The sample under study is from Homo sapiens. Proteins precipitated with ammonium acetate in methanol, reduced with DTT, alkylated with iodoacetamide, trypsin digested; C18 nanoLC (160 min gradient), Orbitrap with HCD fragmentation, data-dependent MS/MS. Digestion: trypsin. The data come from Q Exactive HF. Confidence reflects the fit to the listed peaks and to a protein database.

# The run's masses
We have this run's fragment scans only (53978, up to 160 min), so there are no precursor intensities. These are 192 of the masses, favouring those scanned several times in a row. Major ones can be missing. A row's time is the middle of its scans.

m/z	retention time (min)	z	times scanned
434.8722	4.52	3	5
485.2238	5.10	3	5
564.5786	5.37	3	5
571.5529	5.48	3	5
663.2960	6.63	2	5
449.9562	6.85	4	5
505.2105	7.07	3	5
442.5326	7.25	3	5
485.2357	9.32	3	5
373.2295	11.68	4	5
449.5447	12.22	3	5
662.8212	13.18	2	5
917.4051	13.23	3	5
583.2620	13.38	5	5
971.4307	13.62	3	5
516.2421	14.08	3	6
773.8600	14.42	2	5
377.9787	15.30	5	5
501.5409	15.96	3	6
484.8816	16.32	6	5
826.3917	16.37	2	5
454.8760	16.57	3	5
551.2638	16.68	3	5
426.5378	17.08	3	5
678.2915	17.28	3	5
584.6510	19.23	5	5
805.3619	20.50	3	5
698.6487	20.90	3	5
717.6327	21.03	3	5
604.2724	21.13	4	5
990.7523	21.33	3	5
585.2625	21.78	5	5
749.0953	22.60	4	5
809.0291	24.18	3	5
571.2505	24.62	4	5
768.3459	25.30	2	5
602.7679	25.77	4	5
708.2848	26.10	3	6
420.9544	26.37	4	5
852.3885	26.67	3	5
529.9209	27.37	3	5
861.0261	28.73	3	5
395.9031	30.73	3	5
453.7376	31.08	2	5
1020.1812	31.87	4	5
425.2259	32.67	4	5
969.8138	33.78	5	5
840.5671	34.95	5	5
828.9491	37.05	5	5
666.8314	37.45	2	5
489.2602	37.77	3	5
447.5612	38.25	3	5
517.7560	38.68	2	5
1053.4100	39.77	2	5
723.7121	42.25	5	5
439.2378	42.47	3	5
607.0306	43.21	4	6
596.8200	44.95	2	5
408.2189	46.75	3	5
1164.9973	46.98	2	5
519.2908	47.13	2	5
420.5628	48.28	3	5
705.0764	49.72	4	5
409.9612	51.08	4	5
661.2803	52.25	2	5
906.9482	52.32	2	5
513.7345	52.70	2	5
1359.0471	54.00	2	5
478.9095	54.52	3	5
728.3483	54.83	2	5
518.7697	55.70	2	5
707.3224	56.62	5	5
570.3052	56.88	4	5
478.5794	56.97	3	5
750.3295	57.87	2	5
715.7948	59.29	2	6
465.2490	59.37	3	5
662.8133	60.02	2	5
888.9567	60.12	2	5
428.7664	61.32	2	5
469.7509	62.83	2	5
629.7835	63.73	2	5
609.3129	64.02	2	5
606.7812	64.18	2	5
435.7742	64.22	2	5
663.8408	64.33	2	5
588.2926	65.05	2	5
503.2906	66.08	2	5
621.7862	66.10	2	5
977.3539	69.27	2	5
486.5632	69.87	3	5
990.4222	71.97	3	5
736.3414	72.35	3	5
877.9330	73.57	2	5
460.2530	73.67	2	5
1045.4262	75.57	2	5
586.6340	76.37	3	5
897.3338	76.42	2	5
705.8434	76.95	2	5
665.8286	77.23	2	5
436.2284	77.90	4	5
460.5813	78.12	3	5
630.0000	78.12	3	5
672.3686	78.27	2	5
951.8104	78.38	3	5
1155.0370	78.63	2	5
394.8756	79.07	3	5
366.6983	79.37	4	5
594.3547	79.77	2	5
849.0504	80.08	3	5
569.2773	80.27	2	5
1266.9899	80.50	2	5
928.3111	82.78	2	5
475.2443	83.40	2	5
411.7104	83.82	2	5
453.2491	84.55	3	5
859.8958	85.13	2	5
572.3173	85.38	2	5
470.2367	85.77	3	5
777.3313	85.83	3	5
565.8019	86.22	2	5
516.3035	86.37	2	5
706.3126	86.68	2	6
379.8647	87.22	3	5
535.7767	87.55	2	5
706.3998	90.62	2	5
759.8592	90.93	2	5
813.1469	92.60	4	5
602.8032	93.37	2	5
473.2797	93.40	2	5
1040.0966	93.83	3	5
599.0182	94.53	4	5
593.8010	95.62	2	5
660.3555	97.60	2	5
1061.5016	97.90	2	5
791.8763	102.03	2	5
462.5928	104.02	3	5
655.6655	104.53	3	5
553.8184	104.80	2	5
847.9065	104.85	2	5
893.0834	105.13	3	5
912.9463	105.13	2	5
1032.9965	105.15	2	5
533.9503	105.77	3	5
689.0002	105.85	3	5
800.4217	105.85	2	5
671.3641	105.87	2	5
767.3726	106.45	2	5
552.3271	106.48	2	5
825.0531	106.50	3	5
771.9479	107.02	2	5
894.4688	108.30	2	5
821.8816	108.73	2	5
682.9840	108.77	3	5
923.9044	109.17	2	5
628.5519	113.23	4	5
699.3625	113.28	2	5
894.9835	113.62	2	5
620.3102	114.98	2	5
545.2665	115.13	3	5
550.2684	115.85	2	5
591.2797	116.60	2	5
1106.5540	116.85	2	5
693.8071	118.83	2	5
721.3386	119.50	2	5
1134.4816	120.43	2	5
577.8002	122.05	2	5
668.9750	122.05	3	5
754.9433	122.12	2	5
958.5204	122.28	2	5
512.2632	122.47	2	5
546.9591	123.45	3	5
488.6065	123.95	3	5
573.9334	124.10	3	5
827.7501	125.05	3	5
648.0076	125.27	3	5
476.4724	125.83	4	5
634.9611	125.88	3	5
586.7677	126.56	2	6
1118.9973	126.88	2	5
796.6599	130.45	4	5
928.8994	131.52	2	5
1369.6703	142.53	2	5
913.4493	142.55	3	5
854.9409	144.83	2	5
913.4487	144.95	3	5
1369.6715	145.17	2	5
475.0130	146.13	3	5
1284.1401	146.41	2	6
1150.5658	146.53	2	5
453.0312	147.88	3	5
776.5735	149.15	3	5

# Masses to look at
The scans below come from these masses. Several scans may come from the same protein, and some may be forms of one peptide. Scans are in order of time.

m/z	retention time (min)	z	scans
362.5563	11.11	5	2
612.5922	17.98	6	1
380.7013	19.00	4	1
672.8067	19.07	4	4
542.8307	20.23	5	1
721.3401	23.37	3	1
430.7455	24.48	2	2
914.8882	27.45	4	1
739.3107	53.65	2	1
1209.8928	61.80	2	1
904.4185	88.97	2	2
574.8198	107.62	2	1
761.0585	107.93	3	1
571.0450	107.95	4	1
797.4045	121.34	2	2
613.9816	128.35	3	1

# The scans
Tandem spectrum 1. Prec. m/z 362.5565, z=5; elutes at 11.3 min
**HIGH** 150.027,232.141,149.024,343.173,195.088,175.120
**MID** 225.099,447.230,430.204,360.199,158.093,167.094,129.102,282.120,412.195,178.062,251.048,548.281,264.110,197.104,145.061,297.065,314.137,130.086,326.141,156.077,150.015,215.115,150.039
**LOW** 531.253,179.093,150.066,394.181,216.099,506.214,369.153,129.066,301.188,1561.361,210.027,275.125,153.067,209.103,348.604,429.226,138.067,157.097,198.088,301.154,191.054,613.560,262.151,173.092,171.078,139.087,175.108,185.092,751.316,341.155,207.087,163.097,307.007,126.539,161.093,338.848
Peak identities:
158.093	y1-NH3
167.094	a2
175.120	y1
195.088	b2
262.151	y2
264.110	b3-H2O
282.120	b3
341.155	a4
369.153	b4
First choice: HGSSSGSSSSYGQHGSGSR
Confidence in the match: 0.90
Lower-ranked matches: n/a
From: Hornerin (HRNR, Q86YZ3)

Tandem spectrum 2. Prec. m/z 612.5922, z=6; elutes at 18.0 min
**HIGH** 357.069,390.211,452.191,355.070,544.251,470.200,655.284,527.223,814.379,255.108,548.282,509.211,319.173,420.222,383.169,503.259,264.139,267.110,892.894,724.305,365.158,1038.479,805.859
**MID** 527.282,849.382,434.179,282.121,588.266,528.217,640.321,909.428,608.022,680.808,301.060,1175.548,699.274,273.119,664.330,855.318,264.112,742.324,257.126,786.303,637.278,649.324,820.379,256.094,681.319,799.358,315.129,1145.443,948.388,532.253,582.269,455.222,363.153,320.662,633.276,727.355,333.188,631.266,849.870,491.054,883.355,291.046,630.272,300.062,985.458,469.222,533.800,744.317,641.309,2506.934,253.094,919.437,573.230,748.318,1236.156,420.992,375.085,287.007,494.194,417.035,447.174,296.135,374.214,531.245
Peak identities:
253.094	HD internal
255.108	b6-H2O 2+
264.112	b6 2+
264.139	y5 2+
267.110	HE internal
282.121	b3
296.135	ASH internal
319.173	y3
365.158	b4-H2O
383.169	b4
390.211	y4
452.191	b5-H2O
455.222	y9 2+
470.200	b5
509.211	b6-H2O
527.223	b6
588.266	y11 2+
637.278	b7-H2O
655.284	b7
664.330	y6
680.808	y13 2+
724.305	b8-H2O
742.324	b8
744.317	y22 3+
805.859	y15 2+
849.382	y16 2+
892.894	y17 2+
909.428	y9
1038.479	y10
1175.548	y11
First choice: HGSTSGQSSSSGQHDSSSGQSSSYGQHESASHHASGR
Confidence in the match: 0.99
Lower-ranked matches: n/a
From: Hornerin (HRNR, Q86YZ3)
Looks chimeric with: QSGTHHTESSSHGQAVSSHEQAR/4 at m/z 612.03, with b3 273.119, y3 374.214, y4 503.259, y5 640.321, y6 727.355, y7 814.379

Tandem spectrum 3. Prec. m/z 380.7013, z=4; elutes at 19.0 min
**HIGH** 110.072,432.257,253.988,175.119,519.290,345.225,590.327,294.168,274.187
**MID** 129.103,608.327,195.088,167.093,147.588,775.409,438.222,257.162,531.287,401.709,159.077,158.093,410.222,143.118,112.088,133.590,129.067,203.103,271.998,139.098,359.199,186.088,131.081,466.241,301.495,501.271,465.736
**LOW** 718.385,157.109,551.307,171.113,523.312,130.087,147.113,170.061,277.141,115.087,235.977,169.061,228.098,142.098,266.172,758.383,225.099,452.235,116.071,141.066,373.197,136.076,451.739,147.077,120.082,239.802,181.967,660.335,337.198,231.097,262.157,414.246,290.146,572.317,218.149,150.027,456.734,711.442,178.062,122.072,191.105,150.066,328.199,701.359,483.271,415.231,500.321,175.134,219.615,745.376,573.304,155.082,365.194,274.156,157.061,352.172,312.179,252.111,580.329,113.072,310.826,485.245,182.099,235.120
Peak identities: no assignments
First choice: unknown

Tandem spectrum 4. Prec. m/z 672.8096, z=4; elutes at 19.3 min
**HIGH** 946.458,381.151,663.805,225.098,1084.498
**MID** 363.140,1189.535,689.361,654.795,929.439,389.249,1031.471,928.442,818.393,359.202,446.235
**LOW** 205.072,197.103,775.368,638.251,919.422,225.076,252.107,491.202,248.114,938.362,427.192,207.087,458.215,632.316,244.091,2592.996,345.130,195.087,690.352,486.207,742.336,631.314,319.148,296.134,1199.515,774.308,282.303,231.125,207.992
Peak identities:
359.202	y3
446.235	y4
458.215	a4
486.207	b4
631.314	y6
632.316	y6 13C
774.308	b8
775.368	y8
919.422	y10
First choice: YGQHGSGSRQSSGHGRQGSGSGQSPSR as its M+2 isotope
Confidence in the match: 0.80
Lower-ranked matches: other, 0.20
From: Hornerin (HRNR, Q86YZ3), if the peptide is right

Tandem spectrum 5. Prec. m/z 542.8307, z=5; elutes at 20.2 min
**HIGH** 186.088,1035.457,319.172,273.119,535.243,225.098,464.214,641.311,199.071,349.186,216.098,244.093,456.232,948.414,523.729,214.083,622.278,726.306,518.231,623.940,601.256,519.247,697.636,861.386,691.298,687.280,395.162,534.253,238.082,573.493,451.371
Peak identities:
244.093	b3-H2O
273.119	SGQ internal
319.172	y3
456.232	y4
518.231	y10 2+
623.940	y19 3+
641.311	y6
726.306	y22 3+
861.386	y8
948.414	y9
1035.457	y10
First choice: SSSGQSSGYSQHGSGSGHSSGYGQHGSR
Confidence in the match: 0.90
Lower-ranked matches: n/a
From: Hornerin (HRNR, Q86YZ3)

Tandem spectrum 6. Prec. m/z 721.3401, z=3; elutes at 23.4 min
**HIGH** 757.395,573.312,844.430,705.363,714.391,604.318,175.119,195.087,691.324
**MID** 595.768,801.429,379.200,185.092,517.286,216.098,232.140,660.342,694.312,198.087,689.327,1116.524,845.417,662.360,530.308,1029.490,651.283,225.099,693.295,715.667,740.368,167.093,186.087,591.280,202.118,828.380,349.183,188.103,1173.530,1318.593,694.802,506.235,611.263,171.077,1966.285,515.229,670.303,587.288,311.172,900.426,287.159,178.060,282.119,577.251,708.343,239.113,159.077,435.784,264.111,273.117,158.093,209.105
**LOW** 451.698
Peak identities:
158.093	y1-NH3
167.093	GH-CO internal
175.119	y1
185.092	SP internal
186.087	GQ internal
188.103	a2
195.087	GH internal
198.087	b2-H2O
216.098	b2
232.140	y2
264.111	HGS-H2O internal
273.117	SGQ internal
282.119	HGS internal
287.159	y5 2+
311.172	b3-H2O
379.200	y7 2+
506.235	b5-NH3
515.229	b11-NH3 2+
573.312	y5
587.288	y12 2+
595.768	b13 2+
651.283	b14-NH3 2+
660.342	y6
691.324	b7-NH3
694.312	b15-H2O 2+
694.802	b15-NH3 2+
708.343	b7
715.667	p-NH3 3+
740.368	y7-NH3
757.395	y7
828.380	b8-NH3
844.430	y8
1116.524	y11
1318.593	b14
First choice: QSLGHGQHGSGSGQSPSPSR[Deamidated]GR
Confidence in the match: 0.90
Lower-ranked matches: n/a
From: Hornerin (HRNR, Q86YZ3)

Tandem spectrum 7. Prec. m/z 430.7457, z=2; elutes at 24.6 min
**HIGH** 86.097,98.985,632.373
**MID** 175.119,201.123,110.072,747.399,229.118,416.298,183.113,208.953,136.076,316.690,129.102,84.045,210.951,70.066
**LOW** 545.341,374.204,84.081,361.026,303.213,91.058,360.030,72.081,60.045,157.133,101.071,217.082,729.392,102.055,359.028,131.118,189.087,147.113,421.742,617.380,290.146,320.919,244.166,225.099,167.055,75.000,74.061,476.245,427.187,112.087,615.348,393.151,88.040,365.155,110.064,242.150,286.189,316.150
Peak identities:
60.045	Imm-S
72.081	Imm-V
84.045	Imm-E-H2O
84.081	Imm-K-NH3
86.097	Imm-L/I
102.055	Imm-E
112.087	Imm-R-NH3
129.102	y1-H2O
147.113	y1
189.087	ES-CO internal
201.123	a2
217.082	ES internal
229.118	b2
286.189	y2-NH3
303.213	y2
316.150	b3
316.690	y5 2+
416.298	y3
421.742	p-H2O 2+
427.187	b4-H2O
545.341	y4
615.348	y5-NH3
632.373	y5
First choice: VESEIRK
Confidence in the match: 0.98
Lower-ranked matches: n/a
From: Golgin subfamily B member 1 (GOLGB1, Q14789)

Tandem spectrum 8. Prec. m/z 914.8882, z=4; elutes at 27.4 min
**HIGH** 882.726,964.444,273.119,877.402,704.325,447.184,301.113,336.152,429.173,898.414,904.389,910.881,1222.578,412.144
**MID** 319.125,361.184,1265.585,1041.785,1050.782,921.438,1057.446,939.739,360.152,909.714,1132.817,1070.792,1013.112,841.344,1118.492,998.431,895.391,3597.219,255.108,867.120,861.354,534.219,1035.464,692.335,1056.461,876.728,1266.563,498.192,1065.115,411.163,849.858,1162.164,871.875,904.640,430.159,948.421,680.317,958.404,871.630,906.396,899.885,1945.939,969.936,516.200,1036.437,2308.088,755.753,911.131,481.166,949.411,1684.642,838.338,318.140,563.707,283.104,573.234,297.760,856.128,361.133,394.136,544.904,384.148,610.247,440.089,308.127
Peak identities:
255.108	SGQ-H2O internal
273.119	SGQ internal
301.113	b4-H2O
308.127	SGY internal
319.125	b4
360.152	SSGQ internal
361.184	y3
429.173	b5-H2O
430.159	b5-NH3
447.184	b5
516.200	b6-H2O
534.219	b6
692.335	y13-H2O 2+
838.338	b18 2+
841.344	b9
877.402	y8
895.391	y17-NH3 2+
964.444	y9
First choice: SSSGQSSGYSQHGSGSGHSSGYGQHGSRSGQ[Deamidated]SSRGER as its M+1 isotope
Confidence in the match: 0.35
Lower-ranked matches: SSSGQSSGYSQHGSGSGHSSGYGQHGSRSGQSSRGER as its M+2 isotope, 0.10; SSSGQSSGYSQHGSGSGHSSGYGQ[Deamidated]HGSRSGQSSRGER as its M+1 isotope, 0.10; other, 0.45
The extra dalton could be deamidation or an isotope peak.
From: Hornerin (HRNR, Q86YZ3), if the peptide is right

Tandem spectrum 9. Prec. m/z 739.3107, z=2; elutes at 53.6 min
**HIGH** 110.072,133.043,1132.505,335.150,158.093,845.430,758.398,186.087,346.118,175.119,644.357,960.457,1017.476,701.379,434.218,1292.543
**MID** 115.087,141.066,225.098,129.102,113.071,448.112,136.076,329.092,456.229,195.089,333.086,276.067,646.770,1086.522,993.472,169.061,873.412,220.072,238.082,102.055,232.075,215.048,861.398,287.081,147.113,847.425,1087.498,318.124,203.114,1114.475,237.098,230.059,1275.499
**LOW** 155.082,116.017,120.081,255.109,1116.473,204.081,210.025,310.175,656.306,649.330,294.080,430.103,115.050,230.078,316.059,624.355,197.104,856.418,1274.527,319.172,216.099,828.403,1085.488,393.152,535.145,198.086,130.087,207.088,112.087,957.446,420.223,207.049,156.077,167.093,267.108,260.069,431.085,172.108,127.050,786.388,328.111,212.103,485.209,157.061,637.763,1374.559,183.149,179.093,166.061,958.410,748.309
Peak identities: no assignments
First choice: no peptide assigned

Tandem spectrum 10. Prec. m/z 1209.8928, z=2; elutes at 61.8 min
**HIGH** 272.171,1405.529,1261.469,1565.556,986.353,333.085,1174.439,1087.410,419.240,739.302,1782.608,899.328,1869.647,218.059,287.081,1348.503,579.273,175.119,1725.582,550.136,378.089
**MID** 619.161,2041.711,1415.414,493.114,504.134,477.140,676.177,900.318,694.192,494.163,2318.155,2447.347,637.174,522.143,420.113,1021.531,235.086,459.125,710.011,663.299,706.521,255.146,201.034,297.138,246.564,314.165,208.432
Peak identities:
175.119	y1
218.059	b2
255.146	y2-NH3
272.171	y2
333.085	C[Carbamidomethyl]GD internal
378.089	b3
419.240	y3
493.114	C[Carbamidomethyl]C[Carbamidomethyl]GD internal
522.143	a5
550.136	b5
579.273	y4
619.161	b6-H2O
637.174	b6
676.177	b7-H2O
694.192	b7
739.302	y5
899.328	y6
986.353	y7
1087.410	y8
1174.439	y9
1261.469	y10
1348.503	y11
1405.529	y12
1415.414	b14-H2O
1565.556	y13
1725.582	y14
1782.608	y15
1869.647	y16
2041.711	y18
First choice: GC[Carbamidomethyl]C[Carbamidomethyl]GDSGC[Carbamidomethyl]C[Carbamidomethyl]GSSSTSC[Carbamidomethyl]C[Carbamidomethyl]C[Carbamidomethyl]FPR
Confidence in the match: 0.99
Lower-ranked matches: n/a
From: Cysteine-rich C-terminal protein 1 (CRCT1, Q9UGL9)

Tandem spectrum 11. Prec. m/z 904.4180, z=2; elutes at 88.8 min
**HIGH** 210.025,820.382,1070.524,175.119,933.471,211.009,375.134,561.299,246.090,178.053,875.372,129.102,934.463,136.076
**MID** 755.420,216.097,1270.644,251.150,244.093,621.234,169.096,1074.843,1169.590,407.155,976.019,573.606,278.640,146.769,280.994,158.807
Peak identities:
136.076	Imm-Y
175.119	y1
216.097	NE-CO internal
244.093	NE internal
246.090	b2
251.150	HL internal
375.134	b3
407.155	NEY internal
561.299	y5
621.234	b5-H2O
820.382	y8
875.372	b7
933.471	y9
1070.524	y10
1169.590	y11
1270.644	y12
First choice: MNEYTVHLGSDTLGDR
Confidence in the match: 0.99
Lower-ranked matches: n/a
From: Kallikrein-7 (KLK7, P49862)

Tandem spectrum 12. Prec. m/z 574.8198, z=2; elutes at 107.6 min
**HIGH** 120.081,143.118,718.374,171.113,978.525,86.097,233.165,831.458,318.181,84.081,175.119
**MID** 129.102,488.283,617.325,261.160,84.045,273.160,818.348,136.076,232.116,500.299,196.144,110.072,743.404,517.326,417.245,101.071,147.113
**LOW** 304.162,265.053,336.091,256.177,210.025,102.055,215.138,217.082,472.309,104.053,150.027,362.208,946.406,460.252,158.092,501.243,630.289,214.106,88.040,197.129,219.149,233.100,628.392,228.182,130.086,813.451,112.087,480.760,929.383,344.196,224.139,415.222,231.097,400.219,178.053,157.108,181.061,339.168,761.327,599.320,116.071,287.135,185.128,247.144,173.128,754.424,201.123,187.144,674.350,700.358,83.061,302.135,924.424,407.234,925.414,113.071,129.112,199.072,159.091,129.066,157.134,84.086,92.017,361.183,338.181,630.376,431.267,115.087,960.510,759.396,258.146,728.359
Peak identities:
84.045	Imm-E-H2O
86.097	Imm-L/I
102.055	Imm-E
112.087	Imm-R-NH3
120.081	Imm-F
129.112	Imm-R
143.118	a2
157.108	y1-H2O
157.134	AL-CO internal
158.092	y1-NH3
171.113	b2
175.119	y1
185.128	AL internal
187.144	LT-CO internal
197.129	LT-H2O internal
215.138	LT internal
219.149	VF-CO internal
231.097	TE internal
233.165	FL-CO internal
247.144	VF internal
261.160	FL internal
287.135	y2-NH3
302.135	TEA internal
304.162	y2
318.181	b3
344.196	FLT-H2O internal
362.208	FLT internal
400.219	y3-NH3
415.222	LTEA internal
417.245	y3
431.267	b4
480.760	y8-H2O 2+
488.283	y4
599.320	y5-H2O
617.325	y5
700.358	y6-H2O
718.374	y6
813.451	y7-H2O
831.458	y7
960.510	y8-H2O
978.525	y8
First choice: AVFLTEALER
Confidence in the match: 0.99
Lower-ranked matches: n/a
From: Serine protease inhibitor Kazal-type 5 (SPINK5, Q9NQ38)

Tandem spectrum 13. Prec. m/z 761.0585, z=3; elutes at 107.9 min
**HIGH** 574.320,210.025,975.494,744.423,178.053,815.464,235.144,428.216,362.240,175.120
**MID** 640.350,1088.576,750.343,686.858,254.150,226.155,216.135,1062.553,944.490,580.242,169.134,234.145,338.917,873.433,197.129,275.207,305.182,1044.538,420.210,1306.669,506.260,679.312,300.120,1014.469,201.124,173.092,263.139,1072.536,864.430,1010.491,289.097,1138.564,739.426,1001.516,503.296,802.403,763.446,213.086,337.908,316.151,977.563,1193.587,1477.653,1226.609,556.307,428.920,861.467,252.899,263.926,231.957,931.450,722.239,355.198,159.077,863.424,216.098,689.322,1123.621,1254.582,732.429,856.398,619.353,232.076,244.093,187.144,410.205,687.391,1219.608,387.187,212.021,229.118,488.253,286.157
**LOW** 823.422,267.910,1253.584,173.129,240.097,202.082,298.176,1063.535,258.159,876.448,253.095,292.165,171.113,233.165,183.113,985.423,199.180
Peak identities:
235.144	a2
263.139	b2
275.207	y2
289.097	C[Carbamidomethyl]AG internal
300.120	PDS internal
362.240	y3
428.216	PDSK internal
506.260	b4
556.307	y5-H2O
574.320	y5
619.353	b5
732.429	b6
744.423	y7
815.464	y8
861.467	b7
975.494	y9
1044.538	b9-H2O
1062.553	b9
1088.576	y10
1193.587	b10
1219.608	y11
1306.669	b11
First choice: VYKDLLENSMLC[Carbamidomethyl]AGIPDSKK
Confidence in the match: 0.99
Lower-ranked matches: n/a
From: Kallikrein-7 (KLK7, P49862)

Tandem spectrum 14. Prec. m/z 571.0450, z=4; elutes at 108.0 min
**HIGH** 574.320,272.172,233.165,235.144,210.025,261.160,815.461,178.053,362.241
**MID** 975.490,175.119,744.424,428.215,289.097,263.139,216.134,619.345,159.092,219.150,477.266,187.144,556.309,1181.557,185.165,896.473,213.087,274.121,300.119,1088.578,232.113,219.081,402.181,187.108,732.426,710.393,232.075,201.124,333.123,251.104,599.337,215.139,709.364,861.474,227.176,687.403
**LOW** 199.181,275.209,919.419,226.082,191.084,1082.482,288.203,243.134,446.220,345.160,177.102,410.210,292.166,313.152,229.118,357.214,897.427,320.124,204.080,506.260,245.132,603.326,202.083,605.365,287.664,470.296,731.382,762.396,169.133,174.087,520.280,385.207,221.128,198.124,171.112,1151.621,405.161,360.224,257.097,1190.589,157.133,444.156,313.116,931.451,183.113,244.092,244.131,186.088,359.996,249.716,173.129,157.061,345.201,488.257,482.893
The same neutral mass as scan 13, in a different charge state and at about the same time. Recurring here: that scan's b7, y2, y3, y5, y7, y8, y9 and y10.
Peak identities:
235.144	a2
245.132	b2-H2O
263.139	b2
275.209	y2
287.664	y5 2+
289.097	C[Carbamidomethyl]AG internal
300.119	PDS internal
333.123	NSM internal
345.160	LC[Carbamidomethyl]A internal
357.214	KDL internal
362.241	y3
402.181	LC[Carbamidomethyl]AG internal
405.161	MLC[Carbamidomethyl] internal
428.215	PDSK internal
470.296	KDLL internal
477.266	y4
488.257	b8 2+
506.260	b4
520.280	YKDL internal
556.309	y5-H2O
574.320	y5
619.345	b5
687.403	y6
732.426	b6
744.424	y7
815.461	y8
861.474	b7
975.490	y9
1088.578	y10
First choice: VYKDLLENSMLC[Carbamidomethyl]AGIPDSKK
Confidence in the match: 0.99
Lower-ranked matches: n/a
From: Kallikrein-7 (KLK7, P49862)

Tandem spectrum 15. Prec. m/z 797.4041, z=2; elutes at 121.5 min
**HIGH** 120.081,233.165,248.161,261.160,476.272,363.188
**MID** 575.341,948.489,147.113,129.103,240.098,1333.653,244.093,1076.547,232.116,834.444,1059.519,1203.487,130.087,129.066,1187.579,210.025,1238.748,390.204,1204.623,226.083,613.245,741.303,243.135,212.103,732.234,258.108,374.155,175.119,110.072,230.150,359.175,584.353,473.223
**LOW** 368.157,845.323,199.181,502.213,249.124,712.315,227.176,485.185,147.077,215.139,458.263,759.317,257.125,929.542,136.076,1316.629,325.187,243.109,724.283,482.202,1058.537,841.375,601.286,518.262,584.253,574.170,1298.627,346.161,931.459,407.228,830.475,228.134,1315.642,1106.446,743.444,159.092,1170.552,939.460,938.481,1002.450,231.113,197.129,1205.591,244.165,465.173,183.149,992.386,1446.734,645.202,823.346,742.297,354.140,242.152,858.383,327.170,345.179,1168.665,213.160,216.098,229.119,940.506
Peak identities: no assignments
First choice: none found

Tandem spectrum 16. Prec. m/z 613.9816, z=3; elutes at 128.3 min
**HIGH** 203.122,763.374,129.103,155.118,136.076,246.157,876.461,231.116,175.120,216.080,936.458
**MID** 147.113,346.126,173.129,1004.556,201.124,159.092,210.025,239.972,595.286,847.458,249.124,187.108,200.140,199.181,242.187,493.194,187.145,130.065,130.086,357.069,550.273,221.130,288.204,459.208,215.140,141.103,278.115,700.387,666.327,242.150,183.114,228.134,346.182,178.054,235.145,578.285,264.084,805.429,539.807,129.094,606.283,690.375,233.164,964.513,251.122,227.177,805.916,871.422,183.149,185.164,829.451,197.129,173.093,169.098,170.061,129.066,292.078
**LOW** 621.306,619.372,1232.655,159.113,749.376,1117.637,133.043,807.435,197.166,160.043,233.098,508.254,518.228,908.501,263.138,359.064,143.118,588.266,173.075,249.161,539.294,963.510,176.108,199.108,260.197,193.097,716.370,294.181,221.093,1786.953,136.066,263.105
Peak identities:
175.120	y1
203.122	a2
231.116	b2
246.157	y2
346.126	TED internal
459.208	TEDL internal
493.194	FTED internal
508.254	y4
518.228	PASFD internal
539.294	b9 2+
595.286	y5
666.327	y6
763.374	y7
876.461	y8
1004.556	y9
1117.637	y10
1232.655	y11
First choice: VMFTEDLKLPASFDAR
Confidence in the match: 0.99
Lower-ranked matches: n/a
From: Cathepsin B (CTSB, P07858)

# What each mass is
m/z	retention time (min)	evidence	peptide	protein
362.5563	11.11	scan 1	HGSSSGSSSSYGQHGSGSR	HRNR
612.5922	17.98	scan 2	HGSTSGQSSSSGQHDSSSGQSSSYGQHESASHHASGR	HRNR
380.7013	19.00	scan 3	unknown	-
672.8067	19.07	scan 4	YGQHGSGSRQSSGHGRQGSGSGQSPSR as its M+2 isotope (uncertain)	HRNR, if the peptide is right
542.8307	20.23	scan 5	SSSGQSSGYSQHGSGSGHSSGYGQHGSR	HRNR
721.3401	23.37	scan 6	QSLGHGQHGSGSGQSPSPSR[Deamidated]GR	HRNR
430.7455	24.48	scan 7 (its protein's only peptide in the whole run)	VESEIRK	GOLGB1 (rests on one peptide)
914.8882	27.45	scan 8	SSSGQSSGYSQHGSGSGHSSGYGQHGSRSGQ[Deamidated]SSRGER as its M+1 isotope (only a guess)	HRNR, if the peptide is right
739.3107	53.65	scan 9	unknown	-
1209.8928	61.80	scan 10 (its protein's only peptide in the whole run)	GC[Carbamidomethyl]C[Carbamidomethyl]GDSGC[Carbamidomethyl]C[Carbamidomethyl]GSSSTSC[Carbamidomethyl]C[Carbamidomethyl]C[Carbamidomethyl]FPR	CRCT1 (rests on one peptide)
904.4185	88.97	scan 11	MNEYTVHLGSDTLGDR	KLK7
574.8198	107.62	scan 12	AVFLTEALER	SPINK5
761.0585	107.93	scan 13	VYKDLLENSMLC[Carbamidomethyl]AGIPDSKK	KLK7
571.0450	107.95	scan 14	VYKDLLENSMLC[Carbamidomethyl]AGIPDSKK	KLK7
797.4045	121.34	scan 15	unknown	-
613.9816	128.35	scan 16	VMFTEDLKLPASFDAR	CTSB

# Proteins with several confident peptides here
- Scans 1, 2, 5 and 6: 4 peptides of Hornerin (HRNR, Q86YZ3). These scans cover residues 236-263, 844-880 and 973-1013 of its 2850 residues. Scans 4 and 8 may belong here too.
- Scans 11, 13 and 14: 2 peptides of Kallikrein-7 (KLK7, P49862). These scans cover residues 73-88 and 179-198 of its 253 residues.